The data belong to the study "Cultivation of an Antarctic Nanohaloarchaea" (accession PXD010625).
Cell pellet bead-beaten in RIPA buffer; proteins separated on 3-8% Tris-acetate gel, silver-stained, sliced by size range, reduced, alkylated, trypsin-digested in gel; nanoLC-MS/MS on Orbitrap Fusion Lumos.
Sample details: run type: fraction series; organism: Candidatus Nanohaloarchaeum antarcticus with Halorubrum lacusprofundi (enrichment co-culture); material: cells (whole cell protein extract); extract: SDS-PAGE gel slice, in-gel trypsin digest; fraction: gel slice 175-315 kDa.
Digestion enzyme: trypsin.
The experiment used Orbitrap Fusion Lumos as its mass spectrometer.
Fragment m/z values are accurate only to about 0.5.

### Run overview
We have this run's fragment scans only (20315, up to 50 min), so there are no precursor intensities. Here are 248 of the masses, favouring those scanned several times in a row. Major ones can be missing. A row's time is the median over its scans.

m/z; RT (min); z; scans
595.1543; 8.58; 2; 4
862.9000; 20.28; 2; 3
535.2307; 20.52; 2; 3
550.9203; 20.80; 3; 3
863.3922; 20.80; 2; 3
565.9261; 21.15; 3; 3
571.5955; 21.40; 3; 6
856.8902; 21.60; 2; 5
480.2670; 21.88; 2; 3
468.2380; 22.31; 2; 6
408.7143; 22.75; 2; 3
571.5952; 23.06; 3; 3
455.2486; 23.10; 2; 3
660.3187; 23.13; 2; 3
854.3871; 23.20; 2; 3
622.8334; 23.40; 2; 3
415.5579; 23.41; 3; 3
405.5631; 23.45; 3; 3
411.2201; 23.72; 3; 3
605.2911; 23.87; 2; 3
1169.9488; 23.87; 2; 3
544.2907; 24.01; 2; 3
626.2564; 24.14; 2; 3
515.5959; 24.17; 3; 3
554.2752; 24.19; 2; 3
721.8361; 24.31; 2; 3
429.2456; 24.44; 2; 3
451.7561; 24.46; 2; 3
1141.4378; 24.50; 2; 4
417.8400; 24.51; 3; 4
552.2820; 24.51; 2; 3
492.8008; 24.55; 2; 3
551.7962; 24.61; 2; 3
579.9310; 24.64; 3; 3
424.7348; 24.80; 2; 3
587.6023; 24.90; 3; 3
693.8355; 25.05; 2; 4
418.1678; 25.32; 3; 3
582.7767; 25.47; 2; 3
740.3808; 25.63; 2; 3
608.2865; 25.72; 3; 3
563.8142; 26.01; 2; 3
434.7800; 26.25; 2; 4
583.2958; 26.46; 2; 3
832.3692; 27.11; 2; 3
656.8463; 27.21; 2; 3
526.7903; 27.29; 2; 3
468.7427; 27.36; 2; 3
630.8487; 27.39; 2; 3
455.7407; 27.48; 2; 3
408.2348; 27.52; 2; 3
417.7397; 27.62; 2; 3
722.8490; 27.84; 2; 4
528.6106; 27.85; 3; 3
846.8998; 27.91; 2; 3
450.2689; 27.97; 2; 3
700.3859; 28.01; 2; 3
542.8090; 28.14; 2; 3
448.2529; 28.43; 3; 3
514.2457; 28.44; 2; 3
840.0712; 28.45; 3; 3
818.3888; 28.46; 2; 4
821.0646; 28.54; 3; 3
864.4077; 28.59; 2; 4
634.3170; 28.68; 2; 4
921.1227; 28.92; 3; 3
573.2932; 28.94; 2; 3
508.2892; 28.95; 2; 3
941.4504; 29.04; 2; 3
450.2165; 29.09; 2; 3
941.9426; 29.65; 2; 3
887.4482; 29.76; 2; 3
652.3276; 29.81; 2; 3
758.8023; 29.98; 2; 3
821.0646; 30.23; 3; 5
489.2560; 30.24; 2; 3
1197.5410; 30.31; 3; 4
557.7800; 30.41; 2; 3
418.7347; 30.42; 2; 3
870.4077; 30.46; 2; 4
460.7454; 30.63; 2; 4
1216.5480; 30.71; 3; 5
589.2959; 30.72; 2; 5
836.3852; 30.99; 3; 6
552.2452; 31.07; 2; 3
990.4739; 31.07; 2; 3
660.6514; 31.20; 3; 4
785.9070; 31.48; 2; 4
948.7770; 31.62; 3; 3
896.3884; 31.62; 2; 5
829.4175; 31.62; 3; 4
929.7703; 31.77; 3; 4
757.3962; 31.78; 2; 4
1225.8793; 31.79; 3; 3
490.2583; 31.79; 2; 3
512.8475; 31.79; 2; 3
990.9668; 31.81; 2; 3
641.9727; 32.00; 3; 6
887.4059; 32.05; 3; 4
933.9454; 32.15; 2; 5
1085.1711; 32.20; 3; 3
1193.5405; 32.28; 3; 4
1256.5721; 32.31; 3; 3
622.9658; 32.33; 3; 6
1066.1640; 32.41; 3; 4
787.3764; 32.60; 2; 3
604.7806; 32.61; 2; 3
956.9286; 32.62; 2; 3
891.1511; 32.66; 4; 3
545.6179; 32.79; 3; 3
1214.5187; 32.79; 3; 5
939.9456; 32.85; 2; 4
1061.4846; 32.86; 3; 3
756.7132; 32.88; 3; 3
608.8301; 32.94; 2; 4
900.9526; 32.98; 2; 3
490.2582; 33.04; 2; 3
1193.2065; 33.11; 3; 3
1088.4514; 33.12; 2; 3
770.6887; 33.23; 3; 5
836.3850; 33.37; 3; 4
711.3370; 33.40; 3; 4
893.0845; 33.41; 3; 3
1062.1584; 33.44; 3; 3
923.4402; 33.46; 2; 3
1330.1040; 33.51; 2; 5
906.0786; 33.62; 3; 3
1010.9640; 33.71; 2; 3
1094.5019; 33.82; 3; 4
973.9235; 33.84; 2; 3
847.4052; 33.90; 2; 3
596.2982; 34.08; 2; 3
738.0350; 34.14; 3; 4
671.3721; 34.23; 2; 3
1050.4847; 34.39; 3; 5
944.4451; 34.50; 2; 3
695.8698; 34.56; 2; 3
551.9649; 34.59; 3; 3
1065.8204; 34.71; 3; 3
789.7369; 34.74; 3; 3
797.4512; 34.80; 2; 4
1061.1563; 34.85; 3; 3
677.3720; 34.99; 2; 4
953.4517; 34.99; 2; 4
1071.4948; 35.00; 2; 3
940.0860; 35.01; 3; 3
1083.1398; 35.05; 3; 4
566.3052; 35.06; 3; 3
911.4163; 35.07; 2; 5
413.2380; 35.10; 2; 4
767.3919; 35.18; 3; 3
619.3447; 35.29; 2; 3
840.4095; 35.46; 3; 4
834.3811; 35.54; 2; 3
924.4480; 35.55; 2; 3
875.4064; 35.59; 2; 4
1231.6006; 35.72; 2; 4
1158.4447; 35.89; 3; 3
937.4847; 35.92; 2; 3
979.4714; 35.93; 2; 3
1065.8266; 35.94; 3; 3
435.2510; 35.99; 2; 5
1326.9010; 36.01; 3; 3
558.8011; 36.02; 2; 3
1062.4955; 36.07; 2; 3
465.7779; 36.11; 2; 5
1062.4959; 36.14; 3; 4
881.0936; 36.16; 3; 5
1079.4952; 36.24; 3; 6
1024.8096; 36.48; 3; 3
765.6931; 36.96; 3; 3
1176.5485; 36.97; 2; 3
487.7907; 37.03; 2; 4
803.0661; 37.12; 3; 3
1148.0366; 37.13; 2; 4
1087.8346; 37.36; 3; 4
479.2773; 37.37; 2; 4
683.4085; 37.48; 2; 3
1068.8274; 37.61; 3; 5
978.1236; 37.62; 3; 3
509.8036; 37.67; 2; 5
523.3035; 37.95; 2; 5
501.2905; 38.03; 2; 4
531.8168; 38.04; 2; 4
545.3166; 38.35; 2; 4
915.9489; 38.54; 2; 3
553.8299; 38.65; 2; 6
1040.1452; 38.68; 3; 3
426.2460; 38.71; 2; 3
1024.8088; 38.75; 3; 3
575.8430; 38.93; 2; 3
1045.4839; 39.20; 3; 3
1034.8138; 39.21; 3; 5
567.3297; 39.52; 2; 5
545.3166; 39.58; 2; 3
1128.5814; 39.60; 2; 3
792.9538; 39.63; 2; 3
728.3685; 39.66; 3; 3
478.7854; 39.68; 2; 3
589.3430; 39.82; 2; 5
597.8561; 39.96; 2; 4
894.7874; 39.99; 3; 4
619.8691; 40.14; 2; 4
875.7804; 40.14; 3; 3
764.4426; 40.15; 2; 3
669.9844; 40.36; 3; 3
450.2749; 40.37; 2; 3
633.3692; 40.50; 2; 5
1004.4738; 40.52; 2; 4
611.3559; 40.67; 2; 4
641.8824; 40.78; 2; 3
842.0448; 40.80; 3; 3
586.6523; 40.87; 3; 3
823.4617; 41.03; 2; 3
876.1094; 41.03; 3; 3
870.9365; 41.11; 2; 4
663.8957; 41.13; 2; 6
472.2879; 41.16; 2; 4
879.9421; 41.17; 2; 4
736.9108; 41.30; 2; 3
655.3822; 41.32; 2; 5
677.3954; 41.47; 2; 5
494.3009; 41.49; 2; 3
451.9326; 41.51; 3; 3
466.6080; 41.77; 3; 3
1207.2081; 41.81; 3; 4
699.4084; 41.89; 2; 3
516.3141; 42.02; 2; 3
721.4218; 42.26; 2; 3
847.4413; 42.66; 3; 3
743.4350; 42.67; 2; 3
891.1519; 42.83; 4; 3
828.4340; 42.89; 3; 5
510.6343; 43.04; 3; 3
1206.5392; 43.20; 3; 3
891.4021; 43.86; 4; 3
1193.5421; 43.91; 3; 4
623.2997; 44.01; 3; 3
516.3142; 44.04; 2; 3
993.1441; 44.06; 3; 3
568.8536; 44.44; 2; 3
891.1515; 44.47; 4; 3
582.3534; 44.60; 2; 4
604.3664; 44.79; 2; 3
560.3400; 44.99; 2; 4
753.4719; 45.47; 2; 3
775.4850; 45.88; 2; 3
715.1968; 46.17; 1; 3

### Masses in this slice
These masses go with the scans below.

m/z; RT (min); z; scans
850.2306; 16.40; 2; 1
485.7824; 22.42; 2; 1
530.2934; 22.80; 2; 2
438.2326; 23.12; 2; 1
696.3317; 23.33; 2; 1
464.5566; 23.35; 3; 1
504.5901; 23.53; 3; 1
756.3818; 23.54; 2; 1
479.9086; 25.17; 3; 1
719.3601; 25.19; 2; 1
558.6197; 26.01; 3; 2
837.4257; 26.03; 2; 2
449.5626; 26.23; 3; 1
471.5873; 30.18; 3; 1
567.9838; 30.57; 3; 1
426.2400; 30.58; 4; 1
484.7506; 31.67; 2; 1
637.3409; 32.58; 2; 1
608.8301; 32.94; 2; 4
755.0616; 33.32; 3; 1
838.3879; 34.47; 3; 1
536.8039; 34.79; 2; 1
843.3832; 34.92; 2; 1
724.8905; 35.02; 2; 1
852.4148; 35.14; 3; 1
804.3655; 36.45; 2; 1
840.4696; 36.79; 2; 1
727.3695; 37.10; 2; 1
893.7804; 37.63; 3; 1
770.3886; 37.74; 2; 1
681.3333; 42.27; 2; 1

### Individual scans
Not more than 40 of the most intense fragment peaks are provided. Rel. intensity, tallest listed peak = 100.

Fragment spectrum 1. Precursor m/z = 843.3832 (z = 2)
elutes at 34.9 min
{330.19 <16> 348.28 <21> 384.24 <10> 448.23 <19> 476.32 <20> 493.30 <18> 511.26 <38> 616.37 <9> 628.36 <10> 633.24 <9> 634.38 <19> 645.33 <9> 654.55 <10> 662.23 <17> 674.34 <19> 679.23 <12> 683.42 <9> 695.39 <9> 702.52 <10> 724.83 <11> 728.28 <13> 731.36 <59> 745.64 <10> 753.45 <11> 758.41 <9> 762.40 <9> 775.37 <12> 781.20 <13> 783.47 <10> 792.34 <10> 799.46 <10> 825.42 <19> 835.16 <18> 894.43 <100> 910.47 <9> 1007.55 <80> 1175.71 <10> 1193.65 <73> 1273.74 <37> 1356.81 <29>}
Peak annotations: [(348.28, "y4+"), (511.26, "y5+ +Y"), (674.34, "y6+ +Y"), (731.36, "y7+ +G"), (894.43, "y8+ +Y"), (1007.55, "y9+ +L"), (1193.65, "y10+ +W"), (1356.81, "y11+ +Y"), (330.19, "b4+"), (679.23, "b6+ +YW"), (792.34, "b7+ +L"), (762.40, "y13-H2O++"), (476.32, "b5-NH3+"), (662.23, "b6-NH3+"), (775.37, "b7-NH3+"), (493.30, "b5+ or y5-H2O+")]
Best hit: SGANYWLYGYYGSGK 0.99

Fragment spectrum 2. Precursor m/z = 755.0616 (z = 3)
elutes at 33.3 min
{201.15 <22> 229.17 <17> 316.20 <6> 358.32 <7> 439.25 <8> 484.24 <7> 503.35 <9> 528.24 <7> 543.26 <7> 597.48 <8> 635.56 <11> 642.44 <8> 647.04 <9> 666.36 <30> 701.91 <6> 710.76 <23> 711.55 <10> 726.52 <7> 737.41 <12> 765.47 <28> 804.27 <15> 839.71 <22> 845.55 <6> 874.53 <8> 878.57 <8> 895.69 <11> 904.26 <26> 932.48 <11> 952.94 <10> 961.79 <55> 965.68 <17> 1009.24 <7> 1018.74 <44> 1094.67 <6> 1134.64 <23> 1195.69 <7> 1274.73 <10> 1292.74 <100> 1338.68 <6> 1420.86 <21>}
Peak annotations: [(503.35, "y4+"), (666.36, "y5+ +Y"), (765.47, "y6+ +V"), (878.57, "y7+ +L"), (965.68, "y8+ +S"), (1094.67, "y9+ +E"), (1195.69, "y10+ +T"), (1292.74, "y11+ +P"), (647.04, "y11++"), (1420.86, "y12+ +K"), (710.76, "y12++"), (804.27, "y14++ +SV"), (839.71, "y15++ +A"), (904.26, "y16++ +E"), (961.79, "y17++ +D"), (229.17, "b2+ +EV"), (1274.73, "y11-H2O+"), (701.91, "y12-H2O++"), (1009.24, "y18-H2O++"), (439.25, "b4-H2O+"), (726.52, "b7-H2O+"), (201.15, "a2+")]
Best hit: EVLDEASVKPTESLVYNEIK 0.99

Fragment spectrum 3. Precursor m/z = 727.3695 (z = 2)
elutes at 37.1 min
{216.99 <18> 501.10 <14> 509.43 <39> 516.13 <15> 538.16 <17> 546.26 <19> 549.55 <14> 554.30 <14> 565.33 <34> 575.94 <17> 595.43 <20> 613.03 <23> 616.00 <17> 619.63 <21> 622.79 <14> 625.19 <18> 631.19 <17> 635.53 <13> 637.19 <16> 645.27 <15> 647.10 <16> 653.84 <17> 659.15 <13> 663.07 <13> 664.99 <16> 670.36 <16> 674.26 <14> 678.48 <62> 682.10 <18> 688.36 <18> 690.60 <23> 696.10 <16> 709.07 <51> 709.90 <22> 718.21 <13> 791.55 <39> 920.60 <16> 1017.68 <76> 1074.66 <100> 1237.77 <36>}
Peak annotations: [(565.33, "y5+"), (678.48, "y6+ +I"), (791.55, "y7+ +I"), (920.60, "y8+ +E"), (1017.68, "y9+ +P"), (509.43, "y9++"), (1074.66, "y10+ +G"), (538.16, "y10++"), (1237.77, "y11+ +Y"), (619.63, "y11++"), (645.27, "b6-H2O+")]
Best hit: SEYGPEIITAFAR 0.99

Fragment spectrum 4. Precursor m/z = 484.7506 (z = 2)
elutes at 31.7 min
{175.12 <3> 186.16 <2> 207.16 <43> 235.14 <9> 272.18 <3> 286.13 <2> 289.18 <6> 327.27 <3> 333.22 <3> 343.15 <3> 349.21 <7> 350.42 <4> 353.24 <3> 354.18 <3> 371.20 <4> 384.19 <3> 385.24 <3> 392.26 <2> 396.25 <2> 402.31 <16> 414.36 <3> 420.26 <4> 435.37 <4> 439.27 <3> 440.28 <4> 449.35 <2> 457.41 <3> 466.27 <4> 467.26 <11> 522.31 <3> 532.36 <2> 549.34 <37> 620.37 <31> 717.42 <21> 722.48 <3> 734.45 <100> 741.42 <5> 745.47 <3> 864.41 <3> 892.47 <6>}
Peak annotations: [(175.12, "y1+ +R"), (289.18, "y2+ +N"), (402.31, "y3+ +L"), (549.34, "y4+ +F"), (620.37, "y5+ +A"), (734.45, "y6+ +N"), (235.14, "b2+ +SF"), (349.21, "b3+ +N"), (420.26, "b4+ +A"), (272.18, "y2-NH3+"), (384.19, "y3-H2O+"), (385.24, "y3-NH3+"), (532.36, "y4-NH3+"), (717.42, "y6-NH3+"), (864.41, "y7-NH3+"), (207.16, "a2+"), (392.26, "a4+")]
Best hit: SFNAFLNR 0.99

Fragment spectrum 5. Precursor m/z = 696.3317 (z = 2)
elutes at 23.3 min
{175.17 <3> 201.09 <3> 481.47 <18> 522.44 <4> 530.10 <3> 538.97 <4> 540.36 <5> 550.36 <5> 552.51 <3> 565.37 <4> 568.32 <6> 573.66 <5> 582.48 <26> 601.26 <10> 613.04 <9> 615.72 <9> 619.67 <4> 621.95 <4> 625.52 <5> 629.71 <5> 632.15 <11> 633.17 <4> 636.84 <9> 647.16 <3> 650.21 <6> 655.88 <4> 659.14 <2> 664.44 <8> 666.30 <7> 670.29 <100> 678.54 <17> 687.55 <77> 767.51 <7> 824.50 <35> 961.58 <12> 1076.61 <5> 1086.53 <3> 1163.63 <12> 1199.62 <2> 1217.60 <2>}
Peak annotations: [(175.17, "y1+ +R"), (552.51, "y4+ +YTI"), (666.30, "y5+ +N"), (767.51, "y6+ +T"), (824.50, "y7+ +G"), (961.58, "y8+ +H"), (481.47, "y8++"), (1076.61, "y9+ +D"), (538.97, "y9++"), (1163.63, "y10+ +S"), (582.48, "y10++"), (632.15, "y11++ +V"), (568.32, "b5+"), (625.52, "b6+ +G"), (1217.60, "b11+"), (550.36, "b5-H2O+"), (1086.53, "b10-H2O+"), (1199.62, "b11-H2O+"), (201.09, "a2+"), (540.36, "a5+"), (687.55, "precursor-H2O++")]
Best hit: EVSDHGTNYTIR 0.99

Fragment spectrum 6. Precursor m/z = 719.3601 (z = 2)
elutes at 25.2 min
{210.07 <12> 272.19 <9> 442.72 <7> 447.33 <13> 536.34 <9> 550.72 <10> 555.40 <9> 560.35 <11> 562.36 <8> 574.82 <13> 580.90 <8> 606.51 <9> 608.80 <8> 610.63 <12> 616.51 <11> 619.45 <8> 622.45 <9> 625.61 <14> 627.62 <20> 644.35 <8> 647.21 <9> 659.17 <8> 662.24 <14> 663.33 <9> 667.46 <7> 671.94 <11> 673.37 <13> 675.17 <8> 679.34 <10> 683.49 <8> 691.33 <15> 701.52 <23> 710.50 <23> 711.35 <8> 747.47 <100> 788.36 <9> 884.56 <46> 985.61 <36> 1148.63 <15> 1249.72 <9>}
Peak annotations: [(747.47, "y6+"), (884.56, "y7+ +H"), (442.72, "y7++"), (985.61, "y8+ +T"), (1148.63, "y9+ +Y"), (574.82, "y9++"), (1249.72, "y10+ +T"), (625.61, "y10++"), (691.33, "b6+"), (788.36, "b7+ +P"), (616.51, "y10-H2O++"), (272.19, "b3-H2O+"), (536.34, "b5-H2O+"), (673.37, "b6-H2O+"), (710.50, "precursor-H2O++")]
Best hit: STTYTHPYQLAR 0.99

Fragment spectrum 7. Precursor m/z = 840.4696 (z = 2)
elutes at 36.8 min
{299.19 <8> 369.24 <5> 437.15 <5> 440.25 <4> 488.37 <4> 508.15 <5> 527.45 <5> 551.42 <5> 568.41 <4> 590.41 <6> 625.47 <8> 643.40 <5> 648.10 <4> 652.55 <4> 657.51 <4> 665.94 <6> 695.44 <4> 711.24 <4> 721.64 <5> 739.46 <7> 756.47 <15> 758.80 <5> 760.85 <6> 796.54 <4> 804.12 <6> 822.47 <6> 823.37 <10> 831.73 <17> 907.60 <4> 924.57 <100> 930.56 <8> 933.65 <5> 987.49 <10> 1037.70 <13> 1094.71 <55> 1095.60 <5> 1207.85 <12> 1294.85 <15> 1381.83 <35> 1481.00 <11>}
Peak annotations: [(924.57, "y8+"), (1037.70, "y9+ +L"), (1094.71, "y10+ +G"), (1207.85, "y11+ +L"), (1294.85, "y12+ +S"), (648.10, "y12++"), (1381.83, "y13+ +S"), (1481.00, "y14+ +V"), (299.19, "b3+ +QAV"), (643.40, "b7+"), (369.24, "b4-NH3+"), (568.41, "b6-H2O+"), (625.47, "b7-H2O+"), (756.47, "y6+ or b8+"), (831.73, "precursor-H2O++"), (1095.60, "y10+ M+1")]
Best hit: QAVSSLGLPAPIELER 0.99

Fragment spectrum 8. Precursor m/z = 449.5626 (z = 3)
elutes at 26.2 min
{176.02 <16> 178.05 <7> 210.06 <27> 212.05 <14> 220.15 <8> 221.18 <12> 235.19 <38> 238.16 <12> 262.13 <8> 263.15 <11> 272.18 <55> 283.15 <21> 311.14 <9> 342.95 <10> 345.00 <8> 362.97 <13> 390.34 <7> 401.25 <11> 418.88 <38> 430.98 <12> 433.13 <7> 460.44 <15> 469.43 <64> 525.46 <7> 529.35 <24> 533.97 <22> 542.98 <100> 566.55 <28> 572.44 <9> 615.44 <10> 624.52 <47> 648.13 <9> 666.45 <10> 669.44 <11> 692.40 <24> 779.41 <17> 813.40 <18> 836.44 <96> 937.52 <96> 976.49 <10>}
Peak annotations: [(272.18, "y2+ +PR"), (401.25, "y3+ +E"), (529.35, "y4+ +K"), (692.40, "y5+ +Y"), (779.41, "y6+ +S"), (390.34, "y6++"), (836.44, "y7+ +G"), (418.88, "y7++"), (937.52, "y8+ +T"), (469.43, "y8++"), (542.98, "y9++ +F"), (624.52, "y10++ +Y"), (263.15, "b2+ +VY"), (460.44, "y8-H2O++"), (533.97, "y9-H2O++"), (615.44, "y10-H2O++"), (235.19, "a2+")]
Best hit: VYFTGSYKEPR 0.99

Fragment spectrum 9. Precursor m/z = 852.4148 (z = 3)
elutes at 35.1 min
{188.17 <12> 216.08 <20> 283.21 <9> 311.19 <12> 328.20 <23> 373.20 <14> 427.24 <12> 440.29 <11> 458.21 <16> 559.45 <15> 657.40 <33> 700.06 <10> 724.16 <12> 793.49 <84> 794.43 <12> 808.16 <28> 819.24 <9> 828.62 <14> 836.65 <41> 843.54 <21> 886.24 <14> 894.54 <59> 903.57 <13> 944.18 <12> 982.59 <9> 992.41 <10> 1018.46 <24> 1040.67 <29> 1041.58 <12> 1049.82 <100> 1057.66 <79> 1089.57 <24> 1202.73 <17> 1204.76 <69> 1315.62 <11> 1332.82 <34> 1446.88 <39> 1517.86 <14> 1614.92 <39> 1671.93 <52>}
Peak annotations: [(373.20, "y3+ +VVR"), (559.45, "y4+ +W"), (793.49, "y6+ +PH"), (894.54, "y7+ +T"), (1057.66, "y8+ +Y"), (1204.76, "y9+ +F"), (1332.82, "y10+ +Q"), (1446.88, "y11+ +N"), (724.16, "y11++"), (1517.86, "y12+ +A"), (1614.92, "y13+ +P"), (808.16, "y13++"), (1671.93, "y14+ +G"), (836.65, "y14++"), (886.24, "y15++ +V"), (1049.82, "y18++ +PDD"), (700.06, "y18+++"), (216.08, "b2+ +NT"), (458.21, "b4+ +LE"), (311.19, "b3-H2O+"), (440.29, "b4-H2O+"), (188.17, "a2+"), (1040.67, "y18-H2O++ or y8-NH3+"), (794.43, "y6+ M+1")]
Best hit: NTLEPDDVGPANQFYTPHWVVR 0.99

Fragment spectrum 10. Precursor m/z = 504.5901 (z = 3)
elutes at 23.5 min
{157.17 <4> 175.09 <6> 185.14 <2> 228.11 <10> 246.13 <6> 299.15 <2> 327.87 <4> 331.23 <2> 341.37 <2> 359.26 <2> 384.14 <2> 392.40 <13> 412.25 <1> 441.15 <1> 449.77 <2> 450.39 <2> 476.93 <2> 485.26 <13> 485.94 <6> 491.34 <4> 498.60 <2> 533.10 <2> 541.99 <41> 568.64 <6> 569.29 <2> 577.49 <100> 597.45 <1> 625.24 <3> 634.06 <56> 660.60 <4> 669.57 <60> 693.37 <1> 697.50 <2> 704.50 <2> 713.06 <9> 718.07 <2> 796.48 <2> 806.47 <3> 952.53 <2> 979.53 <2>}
Peak annotations: [(327.87, "y5++"), (392.40, "y6++ +E"), (485.26, "y8++ +AD"), (541.99, "y9++ +I"), (577.49, "y10++ +A"), (634.06, "y11++ +L"), (713.06, "y13++ +SA"), (246.13, "b3+ +SSA"), (228.11, "b3-H2O+"), (669.57, "y12++ or b13++")]
Best hit: SSALAIADEHGRER 0.99

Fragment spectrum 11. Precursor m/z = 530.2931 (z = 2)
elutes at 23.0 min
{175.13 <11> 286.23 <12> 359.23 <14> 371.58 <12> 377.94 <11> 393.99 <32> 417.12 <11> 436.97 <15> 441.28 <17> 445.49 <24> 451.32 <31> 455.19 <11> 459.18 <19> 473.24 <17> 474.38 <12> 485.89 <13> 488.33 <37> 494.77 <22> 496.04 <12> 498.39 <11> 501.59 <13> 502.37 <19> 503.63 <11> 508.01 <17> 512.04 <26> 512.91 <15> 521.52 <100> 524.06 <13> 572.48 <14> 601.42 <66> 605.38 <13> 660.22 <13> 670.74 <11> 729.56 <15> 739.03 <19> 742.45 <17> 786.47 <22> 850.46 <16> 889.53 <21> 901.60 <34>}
Peak annotations: [(175.13, "y1+ +R"), (359.23, "y3+ +AI"), (488.33, "y4+ +E"), (601.42, "y5+ +I"), (729.56, "y6+ +K"), (786.47, "y7+ +G"), (393.99, "y7++"), (901.60, "y8+ +D"), (451.32, "y8++"), (459.18, "b5+"), (572.48, "b6+ +I"), (441.28, "b5-H2O+"), (521.52, "precursor-H2O++")]
Best hit: GTDGKIEAIR 0.99

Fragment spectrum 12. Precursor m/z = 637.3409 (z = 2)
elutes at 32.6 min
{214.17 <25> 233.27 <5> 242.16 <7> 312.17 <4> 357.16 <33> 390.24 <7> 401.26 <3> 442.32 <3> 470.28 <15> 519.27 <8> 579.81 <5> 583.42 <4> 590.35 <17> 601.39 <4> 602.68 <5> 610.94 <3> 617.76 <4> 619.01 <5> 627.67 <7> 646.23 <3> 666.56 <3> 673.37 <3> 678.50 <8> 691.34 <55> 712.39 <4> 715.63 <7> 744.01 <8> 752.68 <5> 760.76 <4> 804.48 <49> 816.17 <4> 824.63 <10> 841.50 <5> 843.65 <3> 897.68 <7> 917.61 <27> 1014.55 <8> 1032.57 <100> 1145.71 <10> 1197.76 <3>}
Peak annotations: [(390.24, "y4+"), (519.27, "y5+ +E"), (590.35, "y6+ +A"), (691.34, "y7+ +T"), (804.48, "y8+ +L"), (917.61, "y9+ +L"), (1032.57, "y10+ +D"), (1145.71, "y11+ +L"), (242.16, "b2+ +[Carbamidomethyl]-AL"), (357.16, "b3+ +D"), (470.28, "b4+ +L"), (583.42, "b5+ +L"), (673.37, "y7-H2O+"), (1014.55, "y10-H2O+"), (666.56, "b6-H2O+"), (214.17, "a2+"), (442.32, "a4+")]
Best hit: [Carbamidomethyl]-ALDLLTAESGAR 0.65

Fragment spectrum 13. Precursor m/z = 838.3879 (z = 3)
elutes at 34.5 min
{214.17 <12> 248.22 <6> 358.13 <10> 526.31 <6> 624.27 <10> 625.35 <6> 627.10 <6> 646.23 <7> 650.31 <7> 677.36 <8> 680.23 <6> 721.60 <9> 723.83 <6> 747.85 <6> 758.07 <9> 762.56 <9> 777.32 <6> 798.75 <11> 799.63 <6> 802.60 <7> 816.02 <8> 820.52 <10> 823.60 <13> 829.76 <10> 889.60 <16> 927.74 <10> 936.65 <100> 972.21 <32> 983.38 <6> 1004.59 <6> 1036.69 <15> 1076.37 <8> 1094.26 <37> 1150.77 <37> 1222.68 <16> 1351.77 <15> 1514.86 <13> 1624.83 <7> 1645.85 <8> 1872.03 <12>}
Peak annotations: [(248.22, "y2+ +TK"), (889.60, "y8+"), (1004.59, "y9+ +D"), (1222.68, "y11+ +AF"), (1351.77, "y12+ +E"), (1514.86, "y13+ +Y"), (758.07, "y13++"), (1645.85, "y14+ +M"), (823.60, "y14++"), (1872.03, "y16+ +PE"), (936.65, "y16++"), (972.21, "y17++ +A"), (1036.69, "y18++ +E"), (1094.26, "y19++ +D"), (1150.77, "y20++ +L"), (214.17, "b2+ +VN"), (646.23, "b11++"), (1624.83, "b14+ +AFD"), (927.74, "y16-H2O++"), (721.60, "b7-H2O+")]
Best hit: VNLDEAPEMYEAFDAREEGVTK 0.99

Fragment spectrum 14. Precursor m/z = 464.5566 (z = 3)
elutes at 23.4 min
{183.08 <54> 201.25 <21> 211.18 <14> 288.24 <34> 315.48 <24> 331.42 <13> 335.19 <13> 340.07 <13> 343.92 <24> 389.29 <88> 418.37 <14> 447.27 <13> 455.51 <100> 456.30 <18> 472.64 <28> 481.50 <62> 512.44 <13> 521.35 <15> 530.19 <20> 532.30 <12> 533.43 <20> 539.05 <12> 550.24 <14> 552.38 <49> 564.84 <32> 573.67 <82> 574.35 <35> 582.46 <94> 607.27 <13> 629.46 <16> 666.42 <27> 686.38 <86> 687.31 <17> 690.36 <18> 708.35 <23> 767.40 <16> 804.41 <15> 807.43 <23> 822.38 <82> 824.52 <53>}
The same neutral mass as scan 5, at another charge and at about the same time. Recurring here: scan 5's y4+, y5+, y6+, y7+, y8++, y9++ and y10++.
Peak annotations: [(288.24, "y2+ +IR"), (389.29, "y3+ +T"), (552.38, "y4+ +Y"), (666.42, "y5+ +N"), (767.40, "y6+ +T"), (824.52, "y7+ +G"), (481.50, "y8++ +H"), (539.05, "y9++ +D"), (582.46, "y10++ +S"), (807.43, "y7-NH3+"), (211.18, "b2-H2O+"), (550.24, "b5-H2O+"), (607.27, "b6-H2O+"), (708.35, "b7-H2O+"), (822.38, "b8-H2O+"), (201.25, "a2+")]
Best hit: EVSDHGTNYTIR 0.99

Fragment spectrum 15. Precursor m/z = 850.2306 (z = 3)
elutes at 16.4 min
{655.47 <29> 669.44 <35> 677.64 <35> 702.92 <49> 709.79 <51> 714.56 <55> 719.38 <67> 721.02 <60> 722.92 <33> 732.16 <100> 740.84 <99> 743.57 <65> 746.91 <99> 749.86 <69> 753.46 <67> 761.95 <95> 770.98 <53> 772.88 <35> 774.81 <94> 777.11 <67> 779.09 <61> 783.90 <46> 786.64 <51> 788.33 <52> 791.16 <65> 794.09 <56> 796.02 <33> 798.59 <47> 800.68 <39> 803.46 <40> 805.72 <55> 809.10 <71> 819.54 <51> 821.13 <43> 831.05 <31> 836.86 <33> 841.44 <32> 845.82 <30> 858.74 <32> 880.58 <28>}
Peak annotations: no assignments
Best hit: unknown

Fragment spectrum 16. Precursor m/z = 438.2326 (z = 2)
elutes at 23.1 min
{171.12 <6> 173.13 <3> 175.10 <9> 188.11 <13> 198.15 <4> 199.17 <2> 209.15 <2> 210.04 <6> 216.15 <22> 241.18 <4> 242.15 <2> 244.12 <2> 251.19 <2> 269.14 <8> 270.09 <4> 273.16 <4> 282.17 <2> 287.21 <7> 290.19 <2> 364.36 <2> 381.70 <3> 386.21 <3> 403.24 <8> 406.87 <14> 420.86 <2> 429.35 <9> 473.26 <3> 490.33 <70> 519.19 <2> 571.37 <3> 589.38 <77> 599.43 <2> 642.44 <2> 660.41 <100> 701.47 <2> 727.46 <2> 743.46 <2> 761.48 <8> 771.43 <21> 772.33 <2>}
Peak annotations: [(175.10, "y1+ +R"), (290.19, "y2+ +D"), (403.24, "y3+ +I"), (490.33, "y4+ +S"), (589.38, "y5+ +V"), (660.41, "y6+ +A"), (761.48, "y7+ +T"), (216.15, "b2+ +NT"), (287.21, "b3+ +A"), (701.47, "b7+"), (273.16, "y2-NH3+"), (571.37, "y5-H2O+"), (642.44, "y6-H2O+"), (743.46, "y7-H2O+"), (198.15, "b2-H2O+"), (269.14, "b3-H2O+"), (188.11, "a2+"), (429.35, "precursor-H2O++")]
Best hit: NTAVSIDR 0.99

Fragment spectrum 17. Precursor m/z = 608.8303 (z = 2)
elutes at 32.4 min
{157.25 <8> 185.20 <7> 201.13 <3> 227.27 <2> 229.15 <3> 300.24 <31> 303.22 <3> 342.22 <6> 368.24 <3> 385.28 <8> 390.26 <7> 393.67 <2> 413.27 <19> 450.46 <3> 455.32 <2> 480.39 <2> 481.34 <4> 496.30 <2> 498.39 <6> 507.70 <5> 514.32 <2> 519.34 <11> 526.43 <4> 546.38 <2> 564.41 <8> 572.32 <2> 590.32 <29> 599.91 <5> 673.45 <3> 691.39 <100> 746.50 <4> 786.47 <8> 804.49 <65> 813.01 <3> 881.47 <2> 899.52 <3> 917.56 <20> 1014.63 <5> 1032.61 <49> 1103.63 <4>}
Peak annotations: [(303.22, "y3+ +GAR"), (390.26, "y4+ +S"), (519.34, "y5+ +E"), (590.32, "y6+ +A"), (691.39, "y7+ +T"), (804.49, "y8+ +L"), (917.56, "y9+ +L"), (1032.61, "y10+ +D"), (185.20, "b2+ +AL"), (300.24, "b3+ +D"), (413.27, "b4+ +L"), (526.43, "b5+ +L"), (229.15, "y2-NH3+"), (572.32, "y6-H2O+"), (673.45, "y7-H2O+"), (786.47, "y8-H2O+"), (899.52, "y9-H2O+"), (564.41, "y11-H2O++"), (385.28, "a4+"), (498.39, "a5+"), (599.91, "precursor-H2O++")]
Best hit: ALDLLTAESGAR 0.99

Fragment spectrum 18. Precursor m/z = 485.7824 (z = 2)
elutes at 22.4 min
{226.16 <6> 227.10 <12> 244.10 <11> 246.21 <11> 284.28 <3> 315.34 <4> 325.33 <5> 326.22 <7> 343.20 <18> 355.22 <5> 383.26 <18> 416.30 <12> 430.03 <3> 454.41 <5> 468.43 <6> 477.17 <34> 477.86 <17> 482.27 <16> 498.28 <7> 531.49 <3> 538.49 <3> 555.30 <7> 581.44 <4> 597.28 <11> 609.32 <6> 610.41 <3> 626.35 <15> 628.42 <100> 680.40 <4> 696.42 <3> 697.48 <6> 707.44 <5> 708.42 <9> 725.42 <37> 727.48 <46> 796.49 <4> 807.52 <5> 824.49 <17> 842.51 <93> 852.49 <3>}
Peak annotations: [(246.21, "y2+ +VK"), (416.30, "y4+ +AV"), (531.49, "y5+ +D"), (628.42, "y6+ +P"), (727.48, "y7+ +V"), (842.51, "y8+ +D"), (244.10, "b2+ +KD"), (343.20, "b3+ +V"), (555.30, "b5+ +PD"), (626.35, "b6+ +A"), (725.42, "b7+ +V"), (824.49, "b8+ +V"), (226.16, "b2-H2O+"), (227.10, "b2-NH3+"), (325.33, "b3-H2O+"), (326.22, "b3-NH3+"), (609.32, "b6-NH3+"), (707.44, "b7-H2O+"), (708.42, "b7-NH3+"), (807.52, "b8-NH3+"), (697.48, "a7+"), (796.49, "a8+"), (477.17, "precursor-H2O++")]
Best hit: KDVPDAVVK 0.99

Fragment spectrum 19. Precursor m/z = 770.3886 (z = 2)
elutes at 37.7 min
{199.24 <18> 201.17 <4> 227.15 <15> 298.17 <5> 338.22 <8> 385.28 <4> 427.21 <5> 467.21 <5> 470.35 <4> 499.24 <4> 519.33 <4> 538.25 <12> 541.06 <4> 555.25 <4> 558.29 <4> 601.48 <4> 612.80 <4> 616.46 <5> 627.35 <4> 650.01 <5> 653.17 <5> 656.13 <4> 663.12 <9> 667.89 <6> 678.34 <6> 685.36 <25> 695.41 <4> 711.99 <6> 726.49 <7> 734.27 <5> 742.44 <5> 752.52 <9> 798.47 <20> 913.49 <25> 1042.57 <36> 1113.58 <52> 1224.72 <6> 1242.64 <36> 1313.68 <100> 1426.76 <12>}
Peak annotations: [(338.22, "y2+ +YR"), (467.21, "y3+ +E"), (538.25, "y4+ +A"), (685.36, "y5+ +F"), (798.47, "y6+ +L"), (913.49, "y7+ +D"), (1042.57, "y8+ +E"), (1113.58, "y9+ +A"), (1242.64, "y10+ +E"), (1313.68, "y11+ +A"), (1426.76, "y12+ +L"), (227.15, "b2+ +IL"), (298.17, "b3+ +A"), (427.21, "b4+ +E"), (627.35, "b6+ +AE"), (742.44, "b7+ +D"), (1224.72, "y10-H2O+"), (612.80, "y10-H2O++"), (199.24, "a2+"), (470.35, "a5+")]
Best hit: ILAEAEDLFAEYR 0.99

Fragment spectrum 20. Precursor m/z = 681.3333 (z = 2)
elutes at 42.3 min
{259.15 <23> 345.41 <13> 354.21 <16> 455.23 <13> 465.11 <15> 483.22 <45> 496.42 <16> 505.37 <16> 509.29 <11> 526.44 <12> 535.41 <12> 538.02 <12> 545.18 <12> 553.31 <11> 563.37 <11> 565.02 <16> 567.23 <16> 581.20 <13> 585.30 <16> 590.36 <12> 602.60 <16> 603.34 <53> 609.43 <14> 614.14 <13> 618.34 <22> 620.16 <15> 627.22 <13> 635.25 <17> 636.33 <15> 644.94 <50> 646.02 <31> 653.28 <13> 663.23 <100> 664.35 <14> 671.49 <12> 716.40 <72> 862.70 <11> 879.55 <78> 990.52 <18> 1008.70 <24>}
Peak annotations: no assignments
Best hit: no confident match

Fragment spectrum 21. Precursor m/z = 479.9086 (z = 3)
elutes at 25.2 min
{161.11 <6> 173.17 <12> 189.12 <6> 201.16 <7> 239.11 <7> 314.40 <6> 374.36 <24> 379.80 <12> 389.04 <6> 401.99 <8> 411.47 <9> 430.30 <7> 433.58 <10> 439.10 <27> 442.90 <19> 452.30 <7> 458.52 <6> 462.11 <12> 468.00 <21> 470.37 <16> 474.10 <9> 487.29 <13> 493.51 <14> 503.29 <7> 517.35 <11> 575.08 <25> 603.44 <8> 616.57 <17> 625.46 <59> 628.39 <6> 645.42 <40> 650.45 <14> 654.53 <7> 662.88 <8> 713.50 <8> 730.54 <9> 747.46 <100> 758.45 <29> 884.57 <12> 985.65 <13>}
The same neutral mass as scan 6, at another charge and at about the same time. Recurring here: scan 6's y6+, y7+, y7++, y8+, y9++ and y10++.
Peak annotations: [(487.29, "y4+"), (650.45, "y5+ +Y"), (747.46, "y6+ +P"), (374.36, "y6++"), (884.57, "y7+ +H"), (442.90, "y7++"), (985.65, "y8+ +T"), (493.51, "y8++"), (575.08, "y9++ +Y"), (625.46, "y10++ +T"), (189.12, "b2+ +ST"), (470.37, "y4-NH3+"), (616.57, "y10-H2O++"), (161.11, "a2+"), (474.10, "precursor-H2O+++")]
Best hit: STTYTHPYQLAR 0.99

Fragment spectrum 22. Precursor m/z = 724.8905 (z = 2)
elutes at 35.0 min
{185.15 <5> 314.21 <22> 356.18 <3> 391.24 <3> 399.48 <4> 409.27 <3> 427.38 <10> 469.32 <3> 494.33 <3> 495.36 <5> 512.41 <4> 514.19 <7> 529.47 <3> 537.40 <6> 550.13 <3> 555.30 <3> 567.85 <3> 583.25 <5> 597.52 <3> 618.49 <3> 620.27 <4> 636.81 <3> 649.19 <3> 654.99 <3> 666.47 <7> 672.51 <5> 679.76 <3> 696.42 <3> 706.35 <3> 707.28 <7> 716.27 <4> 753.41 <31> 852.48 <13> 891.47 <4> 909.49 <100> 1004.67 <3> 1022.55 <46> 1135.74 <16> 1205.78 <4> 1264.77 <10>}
Peak annotations: [(537.40, "y4+"), (666.47, "y5+ +E"), (753.41, "y6+ +S"), (852.48, "y7+ +V"), (909.49, "y8+ +G"), (1022.55, "y9+ +L"), (1135.74, "y10+ +L"), (1264.77, "y11+ +E"), (185.15, "b2+ +LA"), (314.21, "b3+ +E"), (427.38, "b4+ +L"), (597.52, "b6+ +LG"), (696.42, "b7+ +V"), (391.24, "y3-H2O+"), (891.47, "y8-H2O+"), (1004.67, "y9-H2O+"), (512.41, "a5+")]
Best hit: LAELLGVSEQSFR 0.99

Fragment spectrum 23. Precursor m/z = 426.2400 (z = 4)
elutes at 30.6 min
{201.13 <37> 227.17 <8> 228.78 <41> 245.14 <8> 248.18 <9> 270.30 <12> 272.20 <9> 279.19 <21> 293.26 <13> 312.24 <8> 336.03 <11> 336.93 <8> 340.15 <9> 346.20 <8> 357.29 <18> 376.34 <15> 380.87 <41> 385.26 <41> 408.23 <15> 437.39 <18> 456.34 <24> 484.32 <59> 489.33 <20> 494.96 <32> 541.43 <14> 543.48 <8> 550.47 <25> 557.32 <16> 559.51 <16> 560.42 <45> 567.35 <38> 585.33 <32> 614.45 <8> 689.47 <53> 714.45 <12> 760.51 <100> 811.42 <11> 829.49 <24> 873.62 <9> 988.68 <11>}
Peak annotations: [(248.18, "y2+ +TK"), (376.34, "y3+ +K"), (489.33, "y4+ +L"), (245.14, "y4++"), (560.42, "y5+ +A"), (689.47, "y6+ +E"), (760.51, "y7+ +A"), (380.87, "y7++"), (873.62, "y8+ +I"), (437.39, "y8++"), (988.68, "y9+ +D"), (494.96, "y9++"), (559.51, "y10++ +E"), (385.26, "b3+ +VRE"), (484.32, "b4+ +V"), (585.33, "b5+ +T"), (293.26, "b5++"), (714.45, "b6+ +E"), (829.49, "b7+ +D"), (543.48, "y5-NH3+"), (550.47, "y10-H2O++"), (567.35, "b5-H2O+"), (811.42, "b7-H2O+"), (357.29, "a3+"), (456.34, "a4+")]
Best hit: VREVTEDIAEALKTK 0.99

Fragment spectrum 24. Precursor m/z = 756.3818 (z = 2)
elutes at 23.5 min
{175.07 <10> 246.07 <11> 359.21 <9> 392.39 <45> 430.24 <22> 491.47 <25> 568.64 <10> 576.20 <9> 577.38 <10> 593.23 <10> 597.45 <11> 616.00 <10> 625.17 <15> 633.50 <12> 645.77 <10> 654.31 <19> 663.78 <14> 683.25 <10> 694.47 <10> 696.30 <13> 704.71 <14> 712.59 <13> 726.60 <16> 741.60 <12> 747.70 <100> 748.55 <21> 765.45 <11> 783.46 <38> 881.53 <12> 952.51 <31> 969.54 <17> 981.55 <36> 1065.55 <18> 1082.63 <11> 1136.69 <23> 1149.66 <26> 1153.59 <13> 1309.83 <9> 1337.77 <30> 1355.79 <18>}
Peak annotations: [(654.31, "y5+"), (783.46, "y6+ +E"), (969.54, "y8+ +AD"), (1082.63, "y9+ +I"), (1153.59, "y10+ +A"), (577.38, "y10++"), (1337.77, "y12+ +AL"), (246.07, "b3+ +SSA"), (359.21, "b4+ +L"), (430.24, "b5+ +A"), (765.45, "y6-H2O+"), (881.53, "y7-NH3+"), (952.51, "y8-NH3+"), (1065.55, "y9-NH3+"), (1136.69, "y10-NH3+"), (175.07, "b2+ or y1+"), (747.70, "precursor-H2O++")]
Best hit: SSALAIADEHGRER 0.99

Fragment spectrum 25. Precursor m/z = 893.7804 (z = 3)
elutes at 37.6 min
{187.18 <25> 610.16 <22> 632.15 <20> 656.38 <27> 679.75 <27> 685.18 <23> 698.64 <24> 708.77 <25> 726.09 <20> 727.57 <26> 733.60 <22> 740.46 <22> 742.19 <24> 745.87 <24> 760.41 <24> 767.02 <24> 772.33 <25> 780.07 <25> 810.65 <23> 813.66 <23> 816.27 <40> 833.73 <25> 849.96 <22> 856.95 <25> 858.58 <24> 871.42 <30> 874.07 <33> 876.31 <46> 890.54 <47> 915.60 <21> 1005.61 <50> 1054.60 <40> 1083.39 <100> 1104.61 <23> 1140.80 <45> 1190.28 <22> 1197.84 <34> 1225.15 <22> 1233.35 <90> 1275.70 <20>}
Peak annotations: [(833.73, "y7+"), (890.54, "y8+ +G"), (1005.61, "y9+ +D"), (1104.61, "y10+ +V"), (816.27, "y14++"), (874.07, "y15++ +D"), (1054.60, "y18++ +PTY"), (1083.39, "y19++ +G"), (1140.80, "y20++ +D"), (1197.84, "y21++ +N"), (1233.35, "y22++ +A"), (187.18, "a2+")]
Best hit: TIANDGPTYDEREIVDGGFLELVR 0.90

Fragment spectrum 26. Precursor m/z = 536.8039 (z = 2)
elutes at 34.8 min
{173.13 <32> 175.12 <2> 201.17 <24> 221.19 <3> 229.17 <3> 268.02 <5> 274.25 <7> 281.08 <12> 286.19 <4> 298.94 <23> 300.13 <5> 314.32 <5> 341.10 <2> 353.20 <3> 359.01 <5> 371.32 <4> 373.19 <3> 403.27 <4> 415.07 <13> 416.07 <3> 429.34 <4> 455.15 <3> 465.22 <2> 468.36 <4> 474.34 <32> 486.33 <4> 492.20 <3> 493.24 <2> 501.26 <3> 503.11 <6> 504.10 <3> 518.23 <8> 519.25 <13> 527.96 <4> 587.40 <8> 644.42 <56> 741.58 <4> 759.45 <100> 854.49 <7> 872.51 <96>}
Peak annotations: [(175.12, "y1+ +R"), (274.25, "y2+ +V"), (403.27, "y3+ +E"), (474.34, "y4+ +A"), (587.40, "y5+ +I"), (644.42, "y6+ +G"), (759.45, "y7+ +D"), (872.51, "y8+ +L"), (201.17, "b2+ +SL"), (314.32, "b3+ +L"), (429.34, "b4+ +D"), (486.33, "b5+ +G"), (854.49, "y8-H2O+"), (468.36, "b5-H2O+"), (173.13, "a2+"), (286.19, "a3+"), (527.96, "precursor-H2O++")]
Best hit: SLLDGIAEVR 0.99

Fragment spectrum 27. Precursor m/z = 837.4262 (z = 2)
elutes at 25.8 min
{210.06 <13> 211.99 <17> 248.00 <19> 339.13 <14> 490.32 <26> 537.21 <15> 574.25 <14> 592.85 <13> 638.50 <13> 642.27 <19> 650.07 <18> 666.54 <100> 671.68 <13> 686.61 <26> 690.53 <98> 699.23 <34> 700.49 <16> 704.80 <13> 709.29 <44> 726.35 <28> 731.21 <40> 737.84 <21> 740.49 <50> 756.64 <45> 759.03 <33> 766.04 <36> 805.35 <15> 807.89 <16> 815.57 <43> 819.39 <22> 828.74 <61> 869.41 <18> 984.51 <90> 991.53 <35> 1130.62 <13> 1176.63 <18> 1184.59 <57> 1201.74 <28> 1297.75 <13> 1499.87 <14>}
Peak annotations: [(490.32, "y4+"), (690.53, "y6+ +AE"), (805.35, "y7+ +D"), (991.53, "y9+ +GE"), (574.25, "y10++ +R"), (666.54, "y12++ +IA"), (740.49, "b8+"), (869.41, "b9+ +E"), (984.51, "b10+ +D"), (1184.59, "b12+ +AE"), (592.85, "b12++"), (1297.75, "b13+ +L"), (1499.87, "b15+ +TT"), (1130.62, "y10-NH3+"), (210.06, "b3-H2O+"), (828.74, "precursor-H2O++")]
Best hit: VAGDIARGEDAELTTR 0.99

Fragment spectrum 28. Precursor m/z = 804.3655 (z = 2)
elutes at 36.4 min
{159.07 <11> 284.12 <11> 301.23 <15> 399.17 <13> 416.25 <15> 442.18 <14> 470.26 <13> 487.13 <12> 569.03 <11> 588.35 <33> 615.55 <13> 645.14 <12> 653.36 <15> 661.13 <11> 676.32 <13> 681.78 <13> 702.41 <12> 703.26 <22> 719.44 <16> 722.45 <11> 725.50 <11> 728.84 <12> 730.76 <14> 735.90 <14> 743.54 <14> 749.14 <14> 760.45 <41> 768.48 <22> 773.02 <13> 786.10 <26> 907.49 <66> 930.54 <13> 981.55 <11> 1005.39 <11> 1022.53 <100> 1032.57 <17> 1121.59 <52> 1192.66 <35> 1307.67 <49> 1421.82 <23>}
Peak annotations: [(588.35, "y5+"), (760.45, "y7+ +GD"), (907.49, "y8+ +F"), (1022.53, "y9+ +D"), (1121.59, "y10+ +V"), (1192.66, "y11+ +A"), (1307.67, "y12+ +D"), (1421.82, "y13+ +N"), (301.23, "b2+ +WN"), (416.25, "b3+ +D"), (487.13, "b4+ +A"), (702.41, "y13-H2O++"), (284.12, "b2-NH3+"), (399.17, "b3-NH3+"), (470.26, "b4-NH3+")]
Best hit: WNDAVDFGDGVWAR 0.99

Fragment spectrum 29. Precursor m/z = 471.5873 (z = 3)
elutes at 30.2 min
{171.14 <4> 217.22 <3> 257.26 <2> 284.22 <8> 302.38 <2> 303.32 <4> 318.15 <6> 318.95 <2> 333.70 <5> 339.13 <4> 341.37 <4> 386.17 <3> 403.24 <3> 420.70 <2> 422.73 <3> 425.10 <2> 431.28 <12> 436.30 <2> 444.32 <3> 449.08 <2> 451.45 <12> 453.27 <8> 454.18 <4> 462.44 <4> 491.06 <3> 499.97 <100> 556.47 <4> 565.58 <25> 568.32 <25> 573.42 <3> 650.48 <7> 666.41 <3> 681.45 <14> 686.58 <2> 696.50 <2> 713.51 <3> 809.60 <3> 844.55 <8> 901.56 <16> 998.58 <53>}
Peak annotations: [(303.32, "y3+ +AGR"), (431.28, "y4+ +Q"), (568.32, "y5+ +H"), (681.45, "y6+ +I"), (341.37, "y6++"), (844.55, "y7+ +Y"), (422.73, "y7++"), (901.56, "y8+ +G"), (451.45, "y8++"), (998.58, "y9+ +P"), (499.97, "y9++"), (565.58, "y10++ +M"), (650.48, "y12++ +GI"), (171.14, "b2+ +IG"), (284.22, "b3+ +I")]
Best hit: IGIMPGYIHQAGR 0.99

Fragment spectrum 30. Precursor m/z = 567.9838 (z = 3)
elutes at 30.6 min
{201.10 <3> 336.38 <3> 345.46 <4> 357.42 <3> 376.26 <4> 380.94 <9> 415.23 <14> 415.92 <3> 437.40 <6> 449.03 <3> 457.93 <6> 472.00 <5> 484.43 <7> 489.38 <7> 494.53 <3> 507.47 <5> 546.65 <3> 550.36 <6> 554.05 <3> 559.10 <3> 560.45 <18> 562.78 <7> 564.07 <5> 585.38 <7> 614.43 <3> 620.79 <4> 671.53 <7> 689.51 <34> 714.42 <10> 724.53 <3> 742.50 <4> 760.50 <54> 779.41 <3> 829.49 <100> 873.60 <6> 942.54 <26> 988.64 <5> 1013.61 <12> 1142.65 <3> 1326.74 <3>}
Same neutral mass as scan 23, at another charge and at about the same time. The peaks in common include scan 23's y4+, y5+, y6+, y7+, y7++, y8+, y8++ and y9+.
Peak annotations: [(376.26, "y3+ +KTK"), (489.38, "y4+ +L"), (560.45, "y5+ +A"), (689.51, "y6+ +E"), (345.46, "y6++"), (760.50, "y7+ +A"), (380.94, "y7++"), (873.60, "y8+ +I"), (437.40, "y8++"), (988.64, "y9+ +D"), (484.43, "b4+"), (585.38, "b5+ +T"), (714.42, "b6+ +E"), (829.49, "b7+ +D"), (415.23, "b7++"), (942.54, "b8+ +I"), (472.00, "b8++"), (1013.61, "b9+ +A"), (507.47, "b9++"), (1142.65, "b10+ +E"), (1326.74, "b12+ +AL"), (671.53, "y6-H2O+"), (742.50, "y7-H2O+"), (550.36, "y10-H2O++")]
Best hit: VREVTEDIAEALKTK 0.99

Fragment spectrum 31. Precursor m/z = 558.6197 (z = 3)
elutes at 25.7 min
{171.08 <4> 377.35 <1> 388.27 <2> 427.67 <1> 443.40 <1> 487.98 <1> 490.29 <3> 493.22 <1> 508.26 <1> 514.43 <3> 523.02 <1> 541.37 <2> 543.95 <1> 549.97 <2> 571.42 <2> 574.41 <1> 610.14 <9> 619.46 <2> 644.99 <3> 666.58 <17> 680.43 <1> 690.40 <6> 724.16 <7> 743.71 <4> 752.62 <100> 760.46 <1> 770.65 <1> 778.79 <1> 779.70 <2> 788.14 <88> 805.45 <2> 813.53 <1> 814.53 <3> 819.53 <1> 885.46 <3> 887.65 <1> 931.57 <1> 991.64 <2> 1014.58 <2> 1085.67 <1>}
Same neutral mass as scan 27, at another charge and at about the same time. Shared peaks include that scan's y4+, y6+ and y12++.
Peak annotations: [(490.29, "y4+"), (690.40, "y6+ +AE"), (610.14, "y11++"), (666.58, "y12++ +I"), (724.16, "y13++ +D"), (752.62, "y14++ +G"), (788.14, "y15++ +A"), (171.08, "b2+ +VA")]
Best hit: VAGDIARGEDAELTTR 0.99

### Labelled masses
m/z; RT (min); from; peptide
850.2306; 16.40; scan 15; no label
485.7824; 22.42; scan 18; KDVPDAVVK
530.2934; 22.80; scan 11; GTDGKIEAIR
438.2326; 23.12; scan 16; NTAVSIDR
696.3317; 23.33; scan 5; EVSDHGTNYTIR
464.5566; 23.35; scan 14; EVSDHGTNYTIR
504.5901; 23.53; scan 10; SSALAIADEHGRER
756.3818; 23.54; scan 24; SSALAIADEHGRER
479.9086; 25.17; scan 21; STTYTHPYQLAR
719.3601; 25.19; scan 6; STTYTHPYQLAR
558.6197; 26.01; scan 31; VAGDIARGEDAELTTR
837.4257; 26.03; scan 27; VAGDIARGEDAELTTR
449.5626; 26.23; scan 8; VYFTGSYKEPR
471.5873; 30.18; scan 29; IGIMPGYIHQAGR
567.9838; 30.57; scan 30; VREVTEDIAEALKTK
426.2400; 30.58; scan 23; VREVTEDIAEALKTK
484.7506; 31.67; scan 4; SFNAFLNR
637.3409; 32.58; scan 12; [Carbamidomethyl]-ALDLLTAESGAR (uncertain)
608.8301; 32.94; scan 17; ALDLLTAESGAR
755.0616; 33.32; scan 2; EVLDEASVKPTESLVYNEIK
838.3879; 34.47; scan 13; VNLDEAPEMYEAFDAREEGVTK
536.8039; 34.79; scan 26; SLLDGIAEVR
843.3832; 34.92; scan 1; SGANYWLYGYYGSGK
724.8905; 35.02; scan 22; LAELLGVSEQSFR
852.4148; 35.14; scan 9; NTLEPDDVGPANQFYTPHWVVR
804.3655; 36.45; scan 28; WNDAVDFGDGVWAR
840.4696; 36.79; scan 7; QAVSSLGLPAPIELER
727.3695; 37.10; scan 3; SEYGPEIITAFAR
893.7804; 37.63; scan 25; TIANDGPTYDEREIVDGGFLELVR
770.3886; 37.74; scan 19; ILAEAEDLFAEYR
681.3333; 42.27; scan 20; no label